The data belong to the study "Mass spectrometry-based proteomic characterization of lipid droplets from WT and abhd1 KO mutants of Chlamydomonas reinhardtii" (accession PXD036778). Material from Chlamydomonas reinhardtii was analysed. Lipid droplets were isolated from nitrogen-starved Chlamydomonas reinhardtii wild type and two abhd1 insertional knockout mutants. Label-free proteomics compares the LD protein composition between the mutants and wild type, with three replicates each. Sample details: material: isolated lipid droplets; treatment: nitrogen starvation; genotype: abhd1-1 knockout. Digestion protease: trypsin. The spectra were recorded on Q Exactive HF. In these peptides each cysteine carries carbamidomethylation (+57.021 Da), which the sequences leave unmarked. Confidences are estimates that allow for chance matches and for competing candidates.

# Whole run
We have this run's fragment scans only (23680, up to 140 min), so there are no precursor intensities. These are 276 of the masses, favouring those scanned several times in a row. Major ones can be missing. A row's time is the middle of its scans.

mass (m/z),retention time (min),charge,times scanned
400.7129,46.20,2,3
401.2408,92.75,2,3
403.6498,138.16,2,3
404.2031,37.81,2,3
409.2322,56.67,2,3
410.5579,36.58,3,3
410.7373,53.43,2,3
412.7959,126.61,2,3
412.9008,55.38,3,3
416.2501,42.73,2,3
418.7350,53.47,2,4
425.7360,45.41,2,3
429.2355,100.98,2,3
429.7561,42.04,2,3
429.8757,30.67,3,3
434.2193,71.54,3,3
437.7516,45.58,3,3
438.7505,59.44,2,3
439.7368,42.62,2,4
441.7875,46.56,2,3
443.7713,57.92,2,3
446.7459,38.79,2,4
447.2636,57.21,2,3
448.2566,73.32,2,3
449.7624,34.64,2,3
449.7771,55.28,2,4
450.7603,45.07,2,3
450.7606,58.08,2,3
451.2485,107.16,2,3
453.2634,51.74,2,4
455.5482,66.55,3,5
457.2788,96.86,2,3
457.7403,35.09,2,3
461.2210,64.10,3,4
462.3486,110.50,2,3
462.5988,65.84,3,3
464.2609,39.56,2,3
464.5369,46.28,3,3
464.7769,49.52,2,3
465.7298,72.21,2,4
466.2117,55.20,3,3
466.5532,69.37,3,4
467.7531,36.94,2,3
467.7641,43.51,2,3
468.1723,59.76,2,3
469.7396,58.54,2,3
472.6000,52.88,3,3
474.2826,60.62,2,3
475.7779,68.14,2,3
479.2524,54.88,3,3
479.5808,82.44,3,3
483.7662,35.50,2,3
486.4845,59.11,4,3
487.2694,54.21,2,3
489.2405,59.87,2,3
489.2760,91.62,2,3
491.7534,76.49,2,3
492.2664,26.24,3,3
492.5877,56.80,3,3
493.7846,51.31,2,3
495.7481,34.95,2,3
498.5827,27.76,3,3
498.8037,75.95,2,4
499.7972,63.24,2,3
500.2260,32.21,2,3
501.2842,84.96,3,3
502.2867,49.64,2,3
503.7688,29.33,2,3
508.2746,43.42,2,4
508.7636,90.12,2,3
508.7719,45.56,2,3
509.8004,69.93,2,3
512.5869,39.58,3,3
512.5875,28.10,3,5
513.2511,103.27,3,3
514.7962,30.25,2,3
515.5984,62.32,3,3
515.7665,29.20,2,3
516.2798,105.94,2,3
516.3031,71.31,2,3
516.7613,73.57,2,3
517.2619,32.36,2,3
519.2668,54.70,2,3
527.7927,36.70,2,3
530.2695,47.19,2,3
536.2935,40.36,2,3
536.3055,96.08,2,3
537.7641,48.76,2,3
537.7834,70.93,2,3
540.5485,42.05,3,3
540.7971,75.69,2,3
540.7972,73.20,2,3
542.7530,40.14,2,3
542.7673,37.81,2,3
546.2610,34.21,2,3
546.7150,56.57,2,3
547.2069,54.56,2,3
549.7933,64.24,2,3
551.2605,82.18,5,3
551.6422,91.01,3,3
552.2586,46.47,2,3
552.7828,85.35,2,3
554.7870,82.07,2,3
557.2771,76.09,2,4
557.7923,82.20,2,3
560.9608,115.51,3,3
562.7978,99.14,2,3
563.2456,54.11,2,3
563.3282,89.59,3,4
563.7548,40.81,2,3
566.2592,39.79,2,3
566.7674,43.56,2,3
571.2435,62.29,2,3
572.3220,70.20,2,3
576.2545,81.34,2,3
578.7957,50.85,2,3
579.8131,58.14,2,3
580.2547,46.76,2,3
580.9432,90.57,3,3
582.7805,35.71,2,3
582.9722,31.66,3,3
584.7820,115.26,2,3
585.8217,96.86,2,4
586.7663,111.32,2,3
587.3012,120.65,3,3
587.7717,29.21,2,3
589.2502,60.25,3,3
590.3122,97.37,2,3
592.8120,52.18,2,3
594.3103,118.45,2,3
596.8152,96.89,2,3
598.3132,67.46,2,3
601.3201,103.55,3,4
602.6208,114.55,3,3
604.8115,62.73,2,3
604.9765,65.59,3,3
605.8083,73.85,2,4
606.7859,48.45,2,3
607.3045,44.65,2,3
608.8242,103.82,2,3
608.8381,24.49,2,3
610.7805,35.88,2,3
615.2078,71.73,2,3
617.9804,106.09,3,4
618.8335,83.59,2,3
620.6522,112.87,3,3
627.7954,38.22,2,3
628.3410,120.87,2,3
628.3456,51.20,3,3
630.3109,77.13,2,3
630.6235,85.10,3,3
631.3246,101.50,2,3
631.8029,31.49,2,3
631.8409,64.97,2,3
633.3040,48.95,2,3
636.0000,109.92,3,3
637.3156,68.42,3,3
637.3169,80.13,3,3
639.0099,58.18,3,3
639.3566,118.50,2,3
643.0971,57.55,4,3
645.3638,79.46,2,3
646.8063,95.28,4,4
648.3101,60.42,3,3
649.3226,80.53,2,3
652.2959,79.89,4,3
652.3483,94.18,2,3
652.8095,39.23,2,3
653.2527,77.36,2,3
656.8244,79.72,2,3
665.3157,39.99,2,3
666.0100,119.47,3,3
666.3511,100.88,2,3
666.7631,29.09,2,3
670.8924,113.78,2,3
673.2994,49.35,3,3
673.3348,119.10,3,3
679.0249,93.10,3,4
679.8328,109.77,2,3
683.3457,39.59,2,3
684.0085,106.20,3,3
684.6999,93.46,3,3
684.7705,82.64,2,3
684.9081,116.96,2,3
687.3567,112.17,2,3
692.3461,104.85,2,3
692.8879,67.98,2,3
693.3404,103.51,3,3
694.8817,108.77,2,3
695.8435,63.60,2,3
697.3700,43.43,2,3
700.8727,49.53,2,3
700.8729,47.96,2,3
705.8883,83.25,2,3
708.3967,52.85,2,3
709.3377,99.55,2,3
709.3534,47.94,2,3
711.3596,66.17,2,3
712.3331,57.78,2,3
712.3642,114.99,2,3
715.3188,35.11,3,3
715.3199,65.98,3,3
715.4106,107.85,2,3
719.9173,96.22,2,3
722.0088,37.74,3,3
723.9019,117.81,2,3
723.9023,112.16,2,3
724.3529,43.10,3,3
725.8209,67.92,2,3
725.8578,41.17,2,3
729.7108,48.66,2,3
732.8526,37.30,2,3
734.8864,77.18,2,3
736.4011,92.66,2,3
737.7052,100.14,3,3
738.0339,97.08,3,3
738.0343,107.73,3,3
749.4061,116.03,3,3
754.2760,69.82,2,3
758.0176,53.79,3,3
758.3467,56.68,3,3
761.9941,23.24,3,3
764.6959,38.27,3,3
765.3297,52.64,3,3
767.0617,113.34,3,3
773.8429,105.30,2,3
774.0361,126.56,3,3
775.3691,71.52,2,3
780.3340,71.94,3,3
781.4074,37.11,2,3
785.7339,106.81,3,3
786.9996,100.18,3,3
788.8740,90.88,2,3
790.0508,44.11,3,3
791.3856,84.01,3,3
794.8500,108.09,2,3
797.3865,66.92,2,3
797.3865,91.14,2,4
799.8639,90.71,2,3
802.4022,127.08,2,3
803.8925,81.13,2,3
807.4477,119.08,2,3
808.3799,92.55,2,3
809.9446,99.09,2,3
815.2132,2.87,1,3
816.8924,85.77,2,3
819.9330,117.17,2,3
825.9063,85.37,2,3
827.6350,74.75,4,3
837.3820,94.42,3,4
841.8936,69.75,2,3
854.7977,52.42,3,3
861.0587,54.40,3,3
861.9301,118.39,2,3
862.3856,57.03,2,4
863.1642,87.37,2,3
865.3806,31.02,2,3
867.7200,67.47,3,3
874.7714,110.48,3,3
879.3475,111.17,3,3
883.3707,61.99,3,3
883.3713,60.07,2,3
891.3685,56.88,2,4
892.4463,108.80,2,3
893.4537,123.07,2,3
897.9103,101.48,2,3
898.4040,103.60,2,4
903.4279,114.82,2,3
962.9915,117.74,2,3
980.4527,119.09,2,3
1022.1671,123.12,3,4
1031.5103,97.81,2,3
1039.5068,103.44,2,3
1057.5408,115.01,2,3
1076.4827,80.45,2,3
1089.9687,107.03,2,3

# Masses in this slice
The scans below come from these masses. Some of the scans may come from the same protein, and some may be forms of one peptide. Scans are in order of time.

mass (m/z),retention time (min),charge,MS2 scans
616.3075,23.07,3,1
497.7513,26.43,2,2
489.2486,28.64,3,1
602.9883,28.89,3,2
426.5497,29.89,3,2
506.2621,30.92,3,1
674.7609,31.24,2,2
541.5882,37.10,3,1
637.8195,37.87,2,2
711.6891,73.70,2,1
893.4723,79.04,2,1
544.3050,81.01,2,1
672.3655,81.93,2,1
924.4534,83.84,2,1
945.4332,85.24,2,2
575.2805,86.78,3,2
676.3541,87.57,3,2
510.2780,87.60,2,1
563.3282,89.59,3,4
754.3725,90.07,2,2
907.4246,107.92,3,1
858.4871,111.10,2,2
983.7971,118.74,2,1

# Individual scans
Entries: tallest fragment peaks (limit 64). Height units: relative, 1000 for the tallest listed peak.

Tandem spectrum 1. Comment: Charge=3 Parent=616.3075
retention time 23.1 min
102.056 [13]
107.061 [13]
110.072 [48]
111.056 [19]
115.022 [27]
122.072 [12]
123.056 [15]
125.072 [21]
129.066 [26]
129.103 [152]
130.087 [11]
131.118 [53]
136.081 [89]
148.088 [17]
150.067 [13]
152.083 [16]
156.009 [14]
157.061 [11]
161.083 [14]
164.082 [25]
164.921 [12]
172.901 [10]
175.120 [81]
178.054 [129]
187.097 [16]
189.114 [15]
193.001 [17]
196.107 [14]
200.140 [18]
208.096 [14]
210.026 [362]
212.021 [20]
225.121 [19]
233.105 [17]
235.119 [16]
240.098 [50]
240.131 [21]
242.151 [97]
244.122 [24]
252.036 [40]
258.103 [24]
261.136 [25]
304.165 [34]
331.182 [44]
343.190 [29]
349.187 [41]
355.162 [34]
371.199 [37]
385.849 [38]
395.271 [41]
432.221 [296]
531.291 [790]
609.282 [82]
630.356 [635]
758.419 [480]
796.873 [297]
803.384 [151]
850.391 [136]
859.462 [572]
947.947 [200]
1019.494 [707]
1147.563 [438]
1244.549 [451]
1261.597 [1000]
Annotated peaks: no ion series assigned
Hits: none found

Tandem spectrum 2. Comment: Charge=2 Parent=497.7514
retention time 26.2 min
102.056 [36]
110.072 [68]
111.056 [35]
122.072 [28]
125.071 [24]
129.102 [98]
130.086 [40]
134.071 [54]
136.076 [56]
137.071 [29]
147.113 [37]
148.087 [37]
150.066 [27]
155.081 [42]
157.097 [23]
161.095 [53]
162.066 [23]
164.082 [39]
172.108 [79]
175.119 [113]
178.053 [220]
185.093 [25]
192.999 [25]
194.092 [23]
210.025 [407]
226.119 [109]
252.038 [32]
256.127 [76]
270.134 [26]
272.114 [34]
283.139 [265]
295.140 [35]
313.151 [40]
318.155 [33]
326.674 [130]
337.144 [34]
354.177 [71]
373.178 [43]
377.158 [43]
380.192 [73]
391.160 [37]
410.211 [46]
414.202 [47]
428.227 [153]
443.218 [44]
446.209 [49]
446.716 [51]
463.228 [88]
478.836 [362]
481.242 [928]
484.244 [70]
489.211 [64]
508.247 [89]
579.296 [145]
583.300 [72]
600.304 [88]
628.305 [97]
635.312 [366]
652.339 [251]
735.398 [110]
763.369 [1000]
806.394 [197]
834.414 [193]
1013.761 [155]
Annotated peaks:
- b9, 763.369
- b6, 481.242
- b8, 635.312
- int PGQ, 283.139
- b10, 834.414
- int APG, 226.119
- b6-H2O, 463.228
- b3, 256.127
- int PGAPG, 380.192
- int APGQ, 354.177
- y2, 161.095
- b5, 410.211
- b2, 185.093
- a2, 157.097
Hits:
- SPAPGAPGQAAA, probability 98%
Protein: RING-type E3 ubiquitin transferase (CHLRE_03g173900v5, A8IE95)

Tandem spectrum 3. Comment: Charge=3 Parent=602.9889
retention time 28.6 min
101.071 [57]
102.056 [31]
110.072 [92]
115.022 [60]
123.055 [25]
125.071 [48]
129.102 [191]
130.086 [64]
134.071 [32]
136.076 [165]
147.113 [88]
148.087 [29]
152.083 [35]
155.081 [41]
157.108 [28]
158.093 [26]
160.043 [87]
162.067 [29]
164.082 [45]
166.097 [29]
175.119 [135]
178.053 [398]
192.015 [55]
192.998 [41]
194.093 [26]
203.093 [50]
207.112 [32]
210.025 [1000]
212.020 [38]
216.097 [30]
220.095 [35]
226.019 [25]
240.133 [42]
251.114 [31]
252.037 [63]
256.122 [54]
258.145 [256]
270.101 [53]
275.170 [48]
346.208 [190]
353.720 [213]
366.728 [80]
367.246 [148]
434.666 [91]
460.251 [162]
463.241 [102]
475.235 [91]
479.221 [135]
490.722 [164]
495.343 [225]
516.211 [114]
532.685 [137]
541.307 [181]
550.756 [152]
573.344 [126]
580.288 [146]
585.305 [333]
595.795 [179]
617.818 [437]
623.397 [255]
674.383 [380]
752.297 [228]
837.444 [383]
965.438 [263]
Annotated peaks:
- b10^2+, 617.818
- y7, 837.444
- y6, 674.383
- y2-NH3, 258.145
- b5, 623.397
- b4, 495.343
- y1-H2O, 129.102
- y3, 346.208
- immonium Y, 136.076
- y4, 460.251
- b3, 367.246
- b3-H2O^2+, 175.119
- y5, 573.344
- y8-NH3^2+, 475.235
- y1, 147.113
- y1-NH3, 130.086
- immonium Q, 101.071
- y2, 275.170
- immonium E, 102.056
Hits:
- RPLKQM[Oxidation]AEYTINAQK, probability 99%
Protein: ATP-grasp domain-containing protein (CHLRE_13g582800v5, A0A2K3D0I5)

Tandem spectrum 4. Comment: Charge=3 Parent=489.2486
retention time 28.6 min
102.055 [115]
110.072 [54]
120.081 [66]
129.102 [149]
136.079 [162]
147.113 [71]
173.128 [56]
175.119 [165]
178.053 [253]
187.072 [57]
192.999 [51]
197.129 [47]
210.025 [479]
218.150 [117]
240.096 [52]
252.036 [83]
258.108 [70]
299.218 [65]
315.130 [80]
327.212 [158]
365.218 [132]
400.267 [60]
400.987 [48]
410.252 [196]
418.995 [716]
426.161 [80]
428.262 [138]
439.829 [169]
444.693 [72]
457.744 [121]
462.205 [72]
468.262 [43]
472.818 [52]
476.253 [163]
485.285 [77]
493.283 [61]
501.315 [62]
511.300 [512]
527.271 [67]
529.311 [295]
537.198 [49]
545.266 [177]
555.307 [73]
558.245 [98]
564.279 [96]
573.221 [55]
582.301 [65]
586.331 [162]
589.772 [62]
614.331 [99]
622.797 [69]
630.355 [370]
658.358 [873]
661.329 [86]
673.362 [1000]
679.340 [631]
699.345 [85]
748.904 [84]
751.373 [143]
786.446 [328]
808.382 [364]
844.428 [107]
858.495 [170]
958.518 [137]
Annotated peaks:
- b6, 658.358
- y6, 679.340
- b5-H2O, 511.300
- a6, 630.355
- y7, 808.382
- b5, 529.311
- b4-H2O, 410.252
- y4-NH3, 476.253
- b3, 327.212
- y1-H2O, 129.102
- b4, 428.262
- y3, 365.218
- y2, 218.150
- immonium E, 102.055
- b8, 844.428
- y6-H2O, 661.329
- int GEQ, 315.130
- y1, 147.113
- immonium F, 120.081
- a3, 299.218
- a5, 501.315
- y4, 493.283
- a4, 400.267
Hits:
- RAVTTEEGEQFAK, probability 99%
Protein: GTP-binding protein YPTC4 (YPTC4, Q39570)

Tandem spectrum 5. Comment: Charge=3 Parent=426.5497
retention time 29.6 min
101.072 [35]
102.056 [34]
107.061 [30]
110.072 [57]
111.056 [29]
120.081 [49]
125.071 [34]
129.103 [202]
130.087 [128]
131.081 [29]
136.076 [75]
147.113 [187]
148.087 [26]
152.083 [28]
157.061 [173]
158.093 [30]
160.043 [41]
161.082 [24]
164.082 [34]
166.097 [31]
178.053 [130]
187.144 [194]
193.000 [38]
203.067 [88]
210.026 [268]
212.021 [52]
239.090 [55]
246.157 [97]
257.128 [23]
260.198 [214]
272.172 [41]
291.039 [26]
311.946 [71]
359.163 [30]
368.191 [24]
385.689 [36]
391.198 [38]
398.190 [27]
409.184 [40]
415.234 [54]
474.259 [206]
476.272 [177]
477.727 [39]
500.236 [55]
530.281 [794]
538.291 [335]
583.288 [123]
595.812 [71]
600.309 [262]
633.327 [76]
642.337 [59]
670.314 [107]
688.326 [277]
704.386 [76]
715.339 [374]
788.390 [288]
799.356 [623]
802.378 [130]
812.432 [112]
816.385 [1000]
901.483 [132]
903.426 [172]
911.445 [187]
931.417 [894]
Annotated peaks:
- y9^2+, 538.291
- y2, 260.198
- y8^2+, 474.259
- y1-H2O, 129.103
- y1, 147.113
- y4, 476.272
- b7, 802.378
- y1-NH3, 130.087
- b6-NH3, 670.314
- b2, 203.067
- y6, 704.386
- y10^2+, 595.812
- immonium Q, 101.072
- immonium E, 102.056
Hits:
- SDQSRLDSELK, probability 99%
Protein: Keratin, type II cytoskeletal 1 (KRT1, P04264, Homo sapiens) (or a close relative), a common contaminant

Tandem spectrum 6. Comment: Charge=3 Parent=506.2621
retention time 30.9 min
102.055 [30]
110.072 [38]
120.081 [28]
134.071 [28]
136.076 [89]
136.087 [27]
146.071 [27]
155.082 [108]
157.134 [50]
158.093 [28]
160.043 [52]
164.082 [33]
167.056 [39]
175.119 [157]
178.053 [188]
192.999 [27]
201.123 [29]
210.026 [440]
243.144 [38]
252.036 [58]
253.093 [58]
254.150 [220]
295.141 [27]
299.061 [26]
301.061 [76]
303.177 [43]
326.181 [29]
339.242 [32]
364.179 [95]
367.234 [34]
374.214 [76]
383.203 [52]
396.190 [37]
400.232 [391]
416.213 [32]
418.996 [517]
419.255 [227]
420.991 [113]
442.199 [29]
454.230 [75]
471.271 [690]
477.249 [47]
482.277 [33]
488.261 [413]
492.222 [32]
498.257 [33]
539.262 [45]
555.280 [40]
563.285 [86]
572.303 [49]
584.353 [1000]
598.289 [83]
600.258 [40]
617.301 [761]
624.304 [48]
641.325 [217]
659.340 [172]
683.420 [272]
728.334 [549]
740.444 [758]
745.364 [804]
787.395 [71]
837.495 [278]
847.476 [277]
Annotated peaks:
- y6, 745.364
- y5, 617.301
- y6-NH3, 728.334
- y4, 488.261
- b6-H2O, 641.325
- b6, 659.340
- y1, 175.119
- y6-H2O^2+, 364.179
- b10-H2O^2+, 563.285
- y3, 374.214
- b5, 572.303
- y2, 303.177
- b5-NH3, 555.280
- b2, 243.144
- immonium E, 102.055
- y1-NH3, 158.093
Hits:
- NKSLESLQENAQR, probability 99%
Protein: 60S ribosomal protein L13 (CHLRE_14g630100v5, A8IUV7)

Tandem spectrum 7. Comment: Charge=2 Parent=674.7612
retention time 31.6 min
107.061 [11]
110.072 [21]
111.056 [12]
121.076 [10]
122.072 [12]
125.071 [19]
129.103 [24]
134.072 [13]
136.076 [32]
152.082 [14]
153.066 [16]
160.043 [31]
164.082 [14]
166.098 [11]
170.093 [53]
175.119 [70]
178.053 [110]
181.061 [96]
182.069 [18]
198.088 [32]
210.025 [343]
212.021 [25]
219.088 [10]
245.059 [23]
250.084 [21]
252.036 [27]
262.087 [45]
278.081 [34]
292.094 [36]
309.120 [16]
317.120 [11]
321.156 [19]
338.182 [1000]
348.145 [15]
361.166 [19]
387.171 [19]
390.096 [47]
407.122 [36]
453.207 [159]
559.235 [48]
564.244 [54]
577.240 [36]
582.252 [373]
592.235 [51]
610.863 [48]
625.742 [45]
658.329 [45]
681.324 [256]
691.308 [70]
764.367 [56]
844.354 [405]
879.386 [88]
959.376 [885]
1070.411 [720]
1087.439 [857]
Annotated peaks:
- y2, 338.182
- y7, 959.376
- y8, 1087.439
- y8-NH3, 1070.411
- y6, 844.354
- y4, 582.252
- y5, 681.324
- y3, 453.207
- y1, 175.119
- y4-H2O, 564.244
- b2, 262.087
- int QDM[Dioxidation], 407.122
- immonium Y, 136.076
- b2-CH4SO, 198.088
- b2-NH3, 245.059
- y2-NH3, 321.156
Hits:
- NM[Oxidation]QDM[Dioxidation]VEDYR, probability 90%
Protein: Keratin, type II cytoskeletal 1 (KRT1, P04264, Homo sapiens) (or a close relative), a common contaminant

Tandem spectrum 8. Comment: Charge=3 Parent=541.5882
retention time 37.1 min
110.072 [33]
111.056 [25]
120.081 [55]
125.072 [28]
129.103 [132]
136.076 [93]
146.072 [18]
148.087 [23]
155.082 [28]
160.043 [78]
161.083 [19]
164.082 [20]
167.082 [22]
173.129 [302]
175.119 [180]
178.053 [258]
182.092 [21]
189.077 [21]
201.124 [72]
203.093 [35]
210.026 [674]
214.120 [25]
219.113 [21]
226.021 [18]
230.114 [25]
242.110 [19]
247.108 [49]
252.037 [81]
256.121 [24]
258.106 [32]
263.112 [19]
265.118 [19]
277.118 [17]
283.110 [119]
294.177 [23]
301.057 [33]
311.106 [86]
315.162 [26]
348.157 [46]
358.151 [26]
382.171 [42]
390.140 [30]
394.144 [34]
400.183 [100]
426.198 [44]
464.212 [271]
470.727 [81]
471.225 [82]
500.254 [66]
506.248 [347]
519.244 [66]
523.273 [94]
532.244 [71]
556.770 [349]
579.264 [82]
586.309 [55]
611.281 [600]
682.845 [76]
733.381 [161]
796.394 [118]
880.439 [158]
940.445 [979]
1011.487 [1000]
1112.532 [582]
Annotated peaks:
- y10, 1011.487
- y9, 940.445
- y5, 611.281
- y11, 1112.532
- y11^2+, 556.770
- y10^2+, 506.248
- a2, 173.129
- y4, 464.212
- y1, 175.119
- int M[Oxidation]Y-CO, 283.110
- y7, 796.394
- immonium Y, 136.076
- int M[Oxidation]Y, 311.106
- y9^2+ 13C, 471.225
- y9^2+, 470.727
- b2, 201.124
- immonium F, 120.081
- int YT-H2O, 247.108
- b3, 348.157
- int TAG, 230.114
- int YT, 265.118
Hits:
- SIM[Oxidation]YTAGSGKFSSDR, probability 99%
Protein: Alpha-1,4 glucan phosphorylase (PHOA, Q2VA40)

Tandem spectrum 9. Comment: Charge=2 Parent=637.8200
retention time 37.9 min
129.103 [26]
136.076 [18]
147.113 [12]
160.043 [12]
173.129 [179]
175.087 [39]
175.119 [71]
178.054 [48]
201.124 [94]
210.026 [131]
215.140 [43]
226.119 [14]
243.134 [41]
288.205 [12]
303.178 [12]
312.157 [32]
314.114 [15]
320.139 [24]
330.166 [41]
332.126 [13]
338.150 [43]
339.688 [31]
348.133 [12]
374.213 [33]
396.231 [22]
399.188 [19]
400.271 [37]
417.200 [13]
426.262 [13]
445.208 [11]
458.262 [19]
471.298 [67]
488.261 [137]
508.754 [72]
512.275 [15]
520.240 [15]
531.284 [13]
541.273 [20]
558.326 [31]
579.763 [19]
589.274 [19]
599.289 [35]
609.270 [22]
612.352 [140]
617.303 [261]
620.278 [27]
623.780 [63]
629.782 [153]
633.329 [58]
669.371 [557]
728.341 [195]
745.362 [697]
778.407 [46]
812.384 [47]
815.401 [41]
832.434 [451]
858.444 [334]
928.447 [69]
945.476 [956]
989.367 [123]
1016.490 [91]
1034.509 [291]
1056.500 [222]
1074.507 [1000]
Relative to scan 6, the neutral mass is about 242.14 Da lighter. Recurring here: that scan's y1, y2, y3, y4, y5 and y6. Moved by the same mass: scan 6's b5 to 330.166 (b3 here), b6 to 417.200 (b4 here).
Annotated peaks:
- y9, 1074.507
- y8, 945.476
- y6, 745.362
- y7, 858.444
- y5, 617.303
- y9-H2O, 1056.500
- y6-NH3, 728.341
- a2, 173.129
- y4, 488.261
- b2, 201.124
- y1, 175.119
- y8-NH3, 928.447
- int LE-CO, 215.140
- int LE, 243.134
- b3, 330.166
- y5-H2O, 599.289
- y3, 374.213
- b3-H2O, 312.157
- b4-H2O, 399.188
- b5-H2O, 512.275
- b4, 417.200
- y2, 303.178
Hits:
- SLESLQENAQR, probability 99%
Protein: 60S ribosomal protein L13 (CHLRE_14g630100v5, A8IUV7)

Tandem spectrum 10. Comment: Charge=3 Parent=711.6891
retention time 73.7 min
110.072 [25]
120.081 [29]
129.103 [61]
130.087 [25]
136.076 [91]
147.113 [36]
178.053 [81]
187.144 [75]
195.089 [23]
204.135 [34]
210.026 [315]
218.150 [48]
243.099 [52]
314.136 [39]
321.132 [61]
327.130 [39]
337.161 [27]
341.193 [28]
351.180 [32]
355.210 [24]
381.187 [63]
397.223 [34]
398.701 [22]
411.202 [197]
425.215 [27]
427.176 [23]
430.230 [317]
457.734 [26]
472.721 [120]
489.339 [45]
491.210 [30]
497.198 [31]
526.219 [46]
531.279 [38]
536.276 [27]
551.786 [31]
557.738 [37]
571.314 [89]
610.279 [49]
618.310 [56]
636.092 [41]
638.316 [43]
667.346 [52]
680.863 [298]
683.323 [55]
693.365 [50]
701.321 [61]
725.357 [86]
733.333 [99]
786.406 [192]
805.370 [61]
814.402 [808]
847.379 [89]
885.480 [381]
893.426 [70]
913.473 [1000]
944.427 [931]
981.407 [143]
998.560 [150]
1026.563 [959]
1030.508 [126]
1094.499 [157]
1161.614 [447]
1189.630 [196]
Annotated peaks:
- b9, 913.473
- b10, 1026.563
- y9, 944.427
- b8, 814.402
- a9, 885.480
- y4, 430.230
- b11, 1189.630
- a8, 786.406
- a10, 998.560
- y9^2+, 472.721
- y7, 733.333
- immonium Y, 136.076
- y8, 847.379
- b7-H2O, 725.357
- y1-H2O, 129.103
- y6, 618.310
- b5-NH3, 526.219
- b6-H2O, 638.316
- int PND, 327.130
- y5, 531.279
- y1, 147.113
- y2, 204.135
- y1-NH3, 130.087
- b8-H2O^2+, 398.701
Hits:
- ERAEGISAVLYPNDSTPEGK, probability 99%
Protein: Alpha-1,4 glucan phosphorylase (PHOA, Q2VA40)

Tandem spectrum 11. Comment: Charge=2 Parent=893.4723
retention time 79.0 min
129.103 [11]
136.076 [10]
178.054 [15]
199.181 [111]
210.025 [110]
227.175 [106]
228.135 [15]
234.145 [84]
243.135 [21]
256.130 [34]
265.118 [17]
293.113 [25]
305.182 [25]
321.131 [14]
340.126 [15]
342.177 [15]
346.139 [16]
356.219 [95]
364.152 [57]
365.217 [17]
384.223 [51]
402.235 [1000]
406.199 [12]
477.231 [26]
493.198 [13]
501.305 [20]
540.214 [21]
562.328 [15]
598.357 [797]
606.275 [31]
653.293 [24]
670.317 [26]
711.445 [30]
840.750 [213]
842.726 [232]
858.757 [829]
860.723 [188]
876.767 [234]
Annotated peaks:
- y4, 402.235
- y6, 598.357
- a2, 199.181
- b2, 227.175
- b3, 356.219
- y2, 234.145
- int EYA, 364.152
- y4-H2O, 384.223
- int PAS, 256.130
- y7, 711.445
- int IEYA, 477.231
- int EY, 293.113
- y3, 305.182
- int IE, 243.135
- y5, 501.305
- int PVPA, 365.217
- int EY-CO, 265.118
- int EYA-H2O, 346.139
- int NNI, 342.177
- int NI, 228.135
- int IEY, 406.199
- y1-H2O, 129.103
- immonium Y, 136.076
Hits:
- LIEYAEQNNIPVPASK, probability 99%
Protein: argininosuccinate synthase (CHLRE_09g416050v5, A8J506)

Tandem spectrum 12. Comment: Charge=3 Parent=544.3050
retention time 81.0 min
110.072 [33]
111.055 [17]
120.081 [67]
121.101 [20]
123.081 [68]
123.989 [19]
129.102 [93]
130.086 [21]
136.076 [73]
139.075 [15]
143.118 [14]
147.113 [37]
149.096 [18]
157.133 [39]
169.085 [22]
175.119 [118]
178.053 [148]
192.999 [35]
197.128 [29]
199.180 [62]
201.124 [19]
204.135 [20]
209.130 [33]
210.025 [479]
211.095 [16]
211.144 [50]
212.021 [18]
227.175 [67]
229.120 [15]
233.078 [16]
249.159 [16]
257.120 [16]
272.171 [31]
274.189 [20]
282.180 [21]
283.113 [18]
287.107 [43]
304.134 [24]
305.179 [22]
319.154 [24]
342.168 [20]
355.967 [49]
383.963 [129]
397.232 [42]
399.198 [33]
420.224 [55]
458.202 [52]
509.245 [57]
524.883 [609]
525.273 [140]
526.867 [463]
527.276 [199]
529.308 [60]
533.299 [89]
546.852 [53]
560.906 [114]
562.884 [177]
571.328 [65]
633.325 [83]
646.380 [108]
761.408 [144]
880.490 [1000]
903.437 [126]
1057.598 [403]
Annotated peaks:
- y10, 1057.598
- y7, 761.408
- y1, 175.119
- y6, 646.380
- y5, 533.299
- y10^2+, 529.308
- y4, 420.224
- b3, 304.134
Hits:
- M[Oxidation]GVGLVPAKDIISASR with an M+1 precursor, probability 70%
Protein: Uncharacterized protein (CHLRE_03g183400v5, A8JH83), if the peptide is right

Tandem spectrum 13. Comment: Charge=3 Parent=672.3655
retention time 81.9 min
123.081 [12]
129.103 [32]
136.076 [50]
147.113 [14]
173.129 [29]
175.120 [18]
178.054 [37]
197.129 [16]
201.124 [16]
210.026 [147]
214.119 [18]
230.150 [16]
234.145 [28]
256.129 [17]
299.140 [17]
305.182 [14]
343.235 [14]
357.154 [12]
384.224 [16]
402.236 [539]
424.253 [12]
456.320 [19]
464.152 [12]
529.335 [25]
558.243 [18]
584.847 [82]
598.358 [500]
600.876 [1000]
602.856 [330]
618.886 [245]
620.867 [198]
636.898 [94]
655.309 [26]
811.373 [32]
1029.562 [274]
Relative to scan 11, the neutral mass is about 229.14 Da heavier. Recurring here: that scan's y2, y3, y4 and y6. Moved by the same mass: that scan's b2 to 456.320 (b4 here).
Annotated peaks:
- y4, 402.236
- y6, 598.358
- immonium Y, 136.076
- y1-H2O, 129.103
- y2, 234.145
- b4, 456.320
- int PAS, 256.129
- b2, 230.150
- y4-H2O, 384.224
- b3, 343.235
- y3, 305.182
- y1, 147.113
- int QNN, 357.154
Hits:
- TKLIEYAEQNNIPVPASK, probability 90%
Protein: argininosuccinate synthase (CHLRE_09g416050v5, A8J506)

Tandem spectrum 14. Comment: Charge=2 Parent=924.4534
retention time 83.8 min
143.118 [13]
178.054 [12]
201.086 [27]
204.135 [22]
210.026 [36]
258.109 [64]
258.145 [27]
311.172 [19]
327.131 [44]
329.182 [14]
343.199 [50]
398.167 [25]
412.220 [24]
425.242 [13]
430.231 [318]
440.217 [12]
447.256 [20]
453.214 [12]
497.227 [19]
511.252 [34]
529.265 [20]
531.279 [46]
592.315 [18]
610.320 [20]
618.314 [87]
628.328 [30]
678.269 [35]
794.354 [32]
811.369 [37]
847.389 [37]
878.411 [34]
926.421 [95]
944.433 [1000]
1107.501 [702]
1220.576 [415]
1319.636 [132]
Relative to scan 10, the neutral mass is about 285.15 Da lighter. Shared peaks include that scan's y2, y4, y5, y6, y8 and y9. Moved by the same mass: that scan's b9 to 628.328 (b7 here).
Annotated peaks:
- y9, 944.433
- y10, 1107.501
- y11, 1220.576
- y4, 430.231
- y12, 1319.636
- y9-H2O, 926.421
- y6, 618.314
- b3, 258.109
- y5, 531.279
- int PND, 327.131
- y8, 847.389
- b6-H2O, 511.252
- b7, 628.328
- int GIS, 258.145
- b2, 201.086
- y4-H2O, 412.220
- y2, 204.135
- b7-H2O, 610.320
- b6, 529.265
- int GISA, 329.182
- b5-H2O, 440.217
Hits:
- AEGISAVLYPNDSTPEGK, probability 99%
Protein: Alpha-1,4 glucan phosphorylase (PHOA, Q2VA40)

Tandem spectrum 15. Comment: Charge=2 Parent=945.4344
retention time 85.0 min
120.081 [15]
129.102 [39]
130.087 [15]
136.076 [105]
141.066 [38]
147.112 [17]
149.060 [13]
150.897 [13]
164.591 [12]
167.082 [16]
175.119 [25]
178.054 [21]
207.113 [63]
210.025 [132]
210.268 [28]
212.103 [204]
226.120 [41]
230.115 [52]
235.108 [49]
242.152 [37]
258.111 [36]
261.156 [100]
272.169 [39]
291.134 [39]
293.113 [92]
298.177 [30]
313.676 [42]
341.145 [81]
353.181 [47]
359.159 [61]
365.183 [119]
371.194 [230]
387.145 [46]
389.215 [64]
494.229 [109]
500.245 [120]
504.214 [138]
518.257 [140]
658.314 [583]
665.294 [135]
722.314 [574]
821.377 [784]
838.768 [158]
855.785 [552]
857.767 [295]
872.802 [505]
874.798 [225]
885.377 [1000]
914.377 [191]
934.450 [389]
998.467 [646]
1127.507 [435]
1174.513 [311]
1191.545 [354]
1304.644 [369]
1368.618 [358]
Annotated peaks:
- y7, 885.377
- y7-CH4SO, 821.377
- y8, 998.467
- y6-CH4SO, 658.314
- y6, 722.314
- y9, 1127.507
- y11-CH4SO, 1304.644
- int ELQ, 371.194
- b3-H2O, 212.103
- y4, 518.257
- b5-H2O, 504.214
- y5, 665.294
- y4-H2O, 500.245
- immonium Y, 136.076
- y2, 261.156
- y3, 389.215
- b3, 230.115
- int ELQ-H2O, 353.181
- y1-H2O, 129.102
- b2-H2O, 141.066
- y1, 147.112
- y1-NH3, 130.087
Hits:
- GTAYELQEIYGM[Oxidation]EQNK, probability 95%
Protein: RING-type E3 ubiquitin transferase (CHLRE_03g173900v5, A8IE95)

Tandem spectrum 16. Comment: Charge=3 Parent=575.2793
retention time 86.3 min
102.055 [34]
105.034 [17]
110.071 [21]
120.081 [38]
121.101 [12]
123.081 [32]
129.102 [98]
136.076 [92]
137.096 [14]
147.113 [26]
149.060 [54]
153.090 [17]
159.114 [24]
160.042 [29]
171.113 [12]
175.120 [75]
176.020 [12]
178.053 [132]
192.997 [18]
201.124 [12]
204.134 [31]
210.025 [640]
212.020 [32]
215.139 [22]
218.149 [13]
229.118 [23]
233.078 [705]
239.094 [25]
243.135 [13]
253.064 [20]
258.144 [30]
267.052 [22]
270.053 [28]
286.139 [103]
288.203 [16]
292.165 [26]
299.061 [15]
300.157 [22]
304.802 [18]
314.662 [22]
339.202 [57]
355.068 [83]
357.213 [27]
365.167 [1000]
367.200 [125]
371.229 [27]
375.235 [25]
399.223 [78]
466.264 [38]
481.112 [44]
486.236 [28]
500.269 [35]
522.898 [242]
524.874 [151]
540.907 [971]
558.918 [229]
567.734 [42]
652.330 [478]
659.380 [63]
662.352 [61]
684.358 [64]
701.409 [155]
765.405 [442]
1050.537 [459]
Annotated peaks: no ion series assigned
Hits: no peptide assigned

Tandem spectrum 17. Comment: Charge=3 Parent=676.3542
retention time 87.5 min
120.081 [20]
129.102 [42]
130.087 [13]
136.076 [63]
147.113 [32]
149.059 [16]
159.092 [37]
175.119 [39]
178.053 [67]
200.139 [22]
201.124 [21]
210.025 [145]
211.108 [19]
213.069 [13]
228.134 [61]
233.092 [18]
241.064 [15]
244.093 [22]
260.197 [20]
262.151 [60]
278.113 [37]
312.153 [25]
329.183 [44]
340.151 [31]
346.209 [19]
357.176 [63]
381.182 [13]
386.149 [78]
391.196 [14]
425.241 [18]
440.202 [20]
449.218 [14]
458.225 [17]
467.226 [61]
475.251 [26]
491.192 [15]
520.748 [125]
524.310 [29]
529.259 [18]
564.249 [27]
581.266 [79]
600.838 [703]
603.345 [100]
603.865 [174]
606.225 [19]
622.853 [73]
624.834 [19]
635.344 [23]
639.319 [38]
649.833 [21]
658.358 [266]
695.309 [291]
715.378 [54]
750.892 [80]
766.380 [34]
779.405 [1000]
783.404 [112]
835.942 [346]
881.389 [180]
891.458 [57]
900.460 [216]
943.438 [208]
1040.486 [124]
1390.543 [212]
Annotated peaks:
- y15^2+, 779.405
- y11^2+, 600.838
- y16^2+, 835.942
- y12^2+, 658.358
- y17^2+, 900.460
- y5, 603.345
- y14^2+, 750.892
- b3, 357.176
- b2, 228.134
- y2, 262.151
- y17-H2O^2+, 891.458
- a3, 329.183
- y1, 175.119
- b3-NH3, 340.151
- a2, 200.139
- int NE, 244.093
- y12-NH3^2+, 649.833
- b2-NH3, 211.108
- y3, 391.196
Hits:
- LNELGGQN[Deamidated]GIGRVDLVESR, probability 98%
Protein: argininosuccinate synthase (CHLRE_09g416050v5, A8J506)

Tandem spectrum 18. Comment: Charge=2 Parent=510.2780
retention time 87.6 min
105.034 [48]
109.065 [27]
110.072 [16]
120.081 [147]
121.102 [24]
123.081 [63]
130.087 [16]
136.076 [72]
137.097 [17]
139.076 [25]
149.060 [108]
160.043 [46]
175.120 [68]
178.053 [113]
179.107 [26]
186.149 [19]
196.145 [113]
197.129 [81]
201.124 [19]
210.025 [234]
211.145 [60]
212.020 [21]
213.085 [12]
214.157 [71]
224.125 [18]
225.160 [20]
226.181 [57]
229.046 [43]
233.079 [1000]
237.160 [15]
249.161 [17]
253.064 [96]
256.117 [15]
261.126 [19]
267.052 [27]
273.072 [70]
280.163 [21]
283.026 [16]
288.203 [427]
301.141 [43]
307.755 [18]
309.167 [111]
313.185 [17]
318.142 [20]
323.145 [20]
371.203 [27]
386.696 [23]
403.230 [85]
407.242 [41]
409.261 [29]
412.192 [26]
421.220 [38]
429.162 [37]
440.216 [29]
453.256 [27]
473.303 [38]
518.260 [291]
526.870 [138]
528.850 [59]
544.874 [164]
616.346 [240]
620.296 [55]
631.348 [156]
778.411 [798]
Annotated peaks:
- y6, 778.411
- y2, 288.203
- y4, 518.260
- y5, 631.348
- immonium F, 120.081
- y3, 403.230
- a2, 214.157
- y1, 175.120
- b3-H2O, 371.203
Hits:
- QIFIDDLR, probability 99%
Protein: argininosuccinate synthase (CHLRE_09g416050v5, A8J506)

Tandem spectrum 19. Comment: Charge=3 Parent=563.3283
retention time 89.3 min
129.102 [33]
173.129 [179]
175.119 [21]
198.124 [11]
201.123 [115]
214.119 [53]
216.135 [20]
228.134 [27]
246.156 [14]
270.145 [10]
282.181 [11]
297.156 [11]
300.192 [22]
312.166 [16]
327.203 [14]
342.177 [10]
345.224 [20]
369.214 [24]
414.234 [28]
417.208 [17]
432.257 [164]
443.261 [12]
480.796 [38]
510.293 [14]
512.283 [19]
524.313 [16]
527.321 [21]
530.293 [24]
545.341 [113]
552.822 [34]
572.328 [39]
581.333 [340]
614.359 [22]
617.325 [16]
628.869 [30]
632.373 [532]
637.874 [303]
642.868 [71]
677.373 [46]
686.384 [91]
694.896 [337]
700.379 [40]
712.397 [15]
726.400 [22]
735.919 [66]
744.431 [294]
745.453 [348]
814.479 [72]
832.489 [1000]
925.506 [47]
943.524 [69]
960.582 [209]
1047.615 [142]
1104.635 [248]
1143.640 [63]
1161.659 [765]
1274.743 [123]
Annotated peaks:
- y8, 832.489
- y12, 1161.659
- y6, 632.373
- y7, 745.453
- y12^2+, 581.333
- y14^2+, 694.896
- y13^2+, 637.874
- y15^2+, 744.431
- y11, 1104.635
- y9, 960.582
- a2, 173.129
- y4, 432.257
- y10, 1047.615
- y13, 1274.743
- b2, 201.123
- y5, 545.341
- y14-NH3^2+, 686.384
- y8-H2O, 814.479
- b10, 943.524
- y15-NH3^2+, 735.919
- b12, 1143.640
- int VN, 214.119
- b10-H2O, 925.506
- b12^2+, 572.328
- y9^2+, 480.796
- y11^2+, 552.822
- b13^2+, 628.869
- b4, 414.234
- int NL, 228.134
- b3, 300.192
- y6-H2O, 614.359
- y1, 175.119
- b5, 527.321
- int SK, 216.135
- y3, 345.224
- y10^2+, 524.313
- y2, 246.156
- b5-NH3, 510.293
- int LVN, 327.203
- b3-H2O, 282.181
- int SK-H2O, 198.124
- int NLGG, 342.177
Hits:
- SLVNLGGSKSISISVAR, probability 99%
Protein: Keratin, type II cytoskeletal 1 (KRT1, P04264, Homo sapiens) (or a close relative), a common contaminant

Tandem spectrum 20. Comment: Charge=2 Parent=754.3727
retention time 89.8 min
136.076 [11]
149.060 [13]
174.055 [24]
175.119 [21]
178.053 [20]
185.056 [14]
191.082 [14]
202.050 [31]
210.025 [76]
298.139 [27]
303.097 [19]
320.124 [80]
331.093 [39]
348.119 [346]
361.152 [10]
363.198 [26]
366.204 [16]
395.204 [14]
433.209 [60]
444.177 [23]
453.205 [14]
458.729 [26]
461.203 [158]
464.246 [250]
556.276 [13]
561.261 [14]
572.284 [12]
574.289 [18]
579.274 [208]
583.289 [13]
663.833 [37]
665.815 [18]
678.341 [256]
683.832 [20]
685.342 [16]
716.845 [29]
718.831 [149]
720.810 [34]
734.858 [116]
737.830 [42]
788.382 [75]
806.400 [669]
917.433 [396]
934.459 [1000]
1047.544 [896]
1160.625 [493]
Annotated peaks:
- y8, 934.459
- y9, 1047.544
- y7, 806.400
- y10, 1160.625
- y8-NH3, 917.433
- b2, 348.119
- y6, 678.341
- y4, 464.246
- y5, 579.274
- b3, 461.203
- a2, 320.124
- a3, 433.209
- y8-H2O^2+, 458.729
- y3, 363.198
- y1, 175.119
- b4, 574.289
- a1, 191.082
- y5-H2O, 561.261
- b4-H2O, 556.276
Hits:
- W[Dioxidation]ELLQQVDTSTR, probability 90%
Protein: Keratin, type II cytoskeletal 1 (KRT1, P04264, Homo sapiens) (or a close relative), a common contaminant

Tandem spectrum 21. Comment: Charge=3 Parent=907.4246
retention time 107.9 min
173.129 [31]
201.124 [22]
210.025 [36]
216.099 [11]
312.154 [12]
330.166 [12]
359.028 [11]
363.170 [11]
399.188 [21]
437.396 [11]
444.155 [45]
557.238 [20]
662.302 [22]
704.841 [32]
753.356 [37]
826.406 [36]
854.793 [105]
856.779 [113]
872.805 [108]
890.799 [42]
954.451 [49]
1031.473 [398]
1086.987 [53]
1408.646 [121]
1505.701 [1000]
Annotated peaks:
- y12, 1505.701
- y17^2+, 1031.473
- y11, 1408.646
- y18-H2O^2+, 1086.987
- y8, 954.451
- int EPGC, 444.155
- y12^2+, 753.356
- y7, 826.406
- y11^2+, 704.841
- a2, 173.129
- b2, 201.124
- b4-H2O, 399.188
- int PGCEL, 557.238
- b3-H2O, 312.154
- b3, 330.166
- int QS, 216.099
Hits:
- SLESLEPGCELPHW[Dioxidation]VQSQTTYAR, probability 40%
Protein: RING-type E3 ubiquitin transferase (CHLRE_03g173900v5, A8IE95), if the peptide is right

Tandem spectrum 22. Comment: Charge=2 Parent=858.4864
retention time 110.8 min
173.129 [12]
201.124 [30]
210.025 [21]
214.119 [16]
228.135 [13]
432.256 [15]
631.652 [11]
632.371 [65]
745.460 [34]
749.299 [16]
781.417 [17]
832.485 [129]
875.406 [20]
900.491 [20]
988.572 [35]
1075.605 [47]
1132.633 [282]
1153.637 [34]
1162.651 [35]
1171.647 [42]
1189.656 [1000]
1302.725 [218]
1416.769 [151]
Relative to scan 19, this peptide measures about 28.00 Da heavier. Shared peaks include scan 19's b2, y4, y6, y7 and y8. Shifted by that mass: that scan's b12 to 1171.647, y9 to 988.572, y10 to 1075.605, y11 to 1132.633, y12 to 1189.656.
Annotated peaks:
- y12, 1189.656
- y11, 1132.633
- y13, 1302.725
- y14, 1416.769
- y8, 832.485
- y6, 632.371
- y10, 1075.605
- b12, 1171.647
- y9, 988.572
- b12-H2O, 1153.637
- y7, 745.460
- b2, 201.124
- int VN, 214.119
- y4, 432.256
- int NL, 228.135
- a2, 173.129
Hits:
- SLVNLGGSK[Formyl]SISISVAR, probability 90%
Protein: Keratin, type II cytoskeletal 1 (KRT1, P04264, Homo sapiens) (or a close relative), a common contaminant

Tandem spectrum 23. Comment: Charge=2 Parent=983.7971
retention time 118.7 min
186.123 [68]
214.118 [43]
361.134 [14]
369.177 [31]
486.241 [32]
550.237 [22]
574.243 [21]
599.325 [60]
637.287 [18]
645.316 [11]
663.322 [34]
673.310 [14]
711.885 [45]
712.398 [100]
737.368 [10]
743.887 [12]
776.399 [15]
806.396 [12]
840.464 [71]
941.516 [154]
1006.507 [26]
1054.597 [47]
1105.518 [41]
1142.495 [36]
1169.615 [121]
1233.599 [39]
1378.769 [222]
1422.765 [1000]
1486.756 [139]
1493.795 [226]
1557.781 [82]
Annotated peaks: no ion series assigned
Hits: unidentified

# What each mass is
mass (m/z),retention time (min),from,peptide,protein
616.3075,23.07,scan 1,no label,-
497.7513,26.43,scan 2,SPAPGAPGQAAA,RING-type E3 ubiquitin transferase (A8IE95)
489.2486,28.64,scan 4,RAVTTEEGEQFAK,YPTC4
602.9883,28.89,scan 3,RPLKQM[Oxidation]AEYTINAQK,ATP-grasp domain-containing protein (A0A2K3D0I5)
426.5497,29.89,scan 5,SDQSRLDSELK,"KRT1 of Homo sapiens (or a close relative), a contaminant"
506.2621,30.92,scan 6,NKSLESLQENAQR,60S ribosomal protein L13 (A8IUV7)
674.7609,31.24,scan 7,NM[Oxidation]QDM[Dioxidation]VEDYR,"KRT1 of Homo sapiens (or a close relative), a contaminant"
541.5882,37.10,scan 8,SIM[Oxidation]YTAGSGKFSSDR,PHOA
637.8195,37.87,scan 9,SLESLQENAQR,60S ribosomal protein L13 (A8IUV7)
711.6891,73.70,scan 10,ERAEGISAVLYPNDSTPEGK,PHOA
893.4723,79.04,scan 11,LIEYAEQNNIPVPASK,argininosuccinate synthase (A8J506)
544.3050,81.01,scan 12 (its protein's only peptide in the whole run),M[Oxidation]GVGLVPAKDIISASR with an M+1 precursor (uncertain),"Uncharacterized protein (A8JH83), if the peptide is right (rests on one peptide)"
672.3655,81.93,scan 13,TKLIEYAEQNNIPVPASK,argininosuccinate synthase (A8J506)
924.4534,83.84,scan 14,AEGISAVLYPNDSTPEGK,PHOA
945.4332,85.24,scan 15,GTAYELQEIYGM[Oxidation]EQNK,RING-type E3 ubiquitin transferase (A8IE95)
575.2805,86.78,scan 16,no label,-
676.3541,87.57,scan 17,LNELGGQN[Deamidated]GIGRVDLVESR,argininosuccinate synthase (A8J506)
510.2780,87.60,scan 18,QIFIDDLR,argininosuccinate synthase (A8J506)
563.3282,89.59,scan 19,SLVNLGGSKSISISVAR,"KRT1 of Homo sapiens (or a close relative), a contaminant"
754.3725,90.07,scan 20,W[Dioxidation]ELLQQVDTSTR,"KRT1 of Homo sapiens (or a close relative), a contaminant"
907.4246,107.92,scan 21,SLESLEPGCELPHW[Dioxidation]VQSQTTYAR (only a guess),"RING-type E3 ubiquitin transferase (A8IE95), if the peptide is right"
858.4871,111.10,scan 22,SLVNLGGSK[Formyl]SISISVAR,"KRT1 of Homo sapiens (or a close relative), a contaminant"
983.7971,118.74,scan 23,no label,-

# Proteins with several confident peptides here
- Scans 2 and 15: 2 peptides of RING-type E3 ubiquitin transferase (CHLRE_03g173900v5, A8IE95). These scans cover residues 272-287 and 357-368 of its 368 residues. Scan 21 may belong here too.
- Scans 5, 7, 19, 20 and 22: 4 peptides of Keratin, type II cytoskeletal 1 (KRT1, P04264, Homo sapiens), a common contaminant. These scans cover residues 66-82, 212-223 and 247-267 of its 644 residues.
- Scans 6 and 9: 2 peptides of 60S ribosomal protein L13 (CHLRE_14g630100v5, A8IUV7). These scans cover residues 103-115 of its 218 residues.
- Scans 8, 10 and 14: 3 peptides of Alpha-1,4 glucan phosphorylase (PHOA, Q2VA40). These scans cover residues 303-322 and 839-853 of its 872 residues.
- Scans 11, 13, 17 and 18: 4 peptides of argininosuccinate synthase (CHLRE_09g416050v5, A8J506). These scans cover residues 95-102, 191-208 and 284-302 of its 441 residues.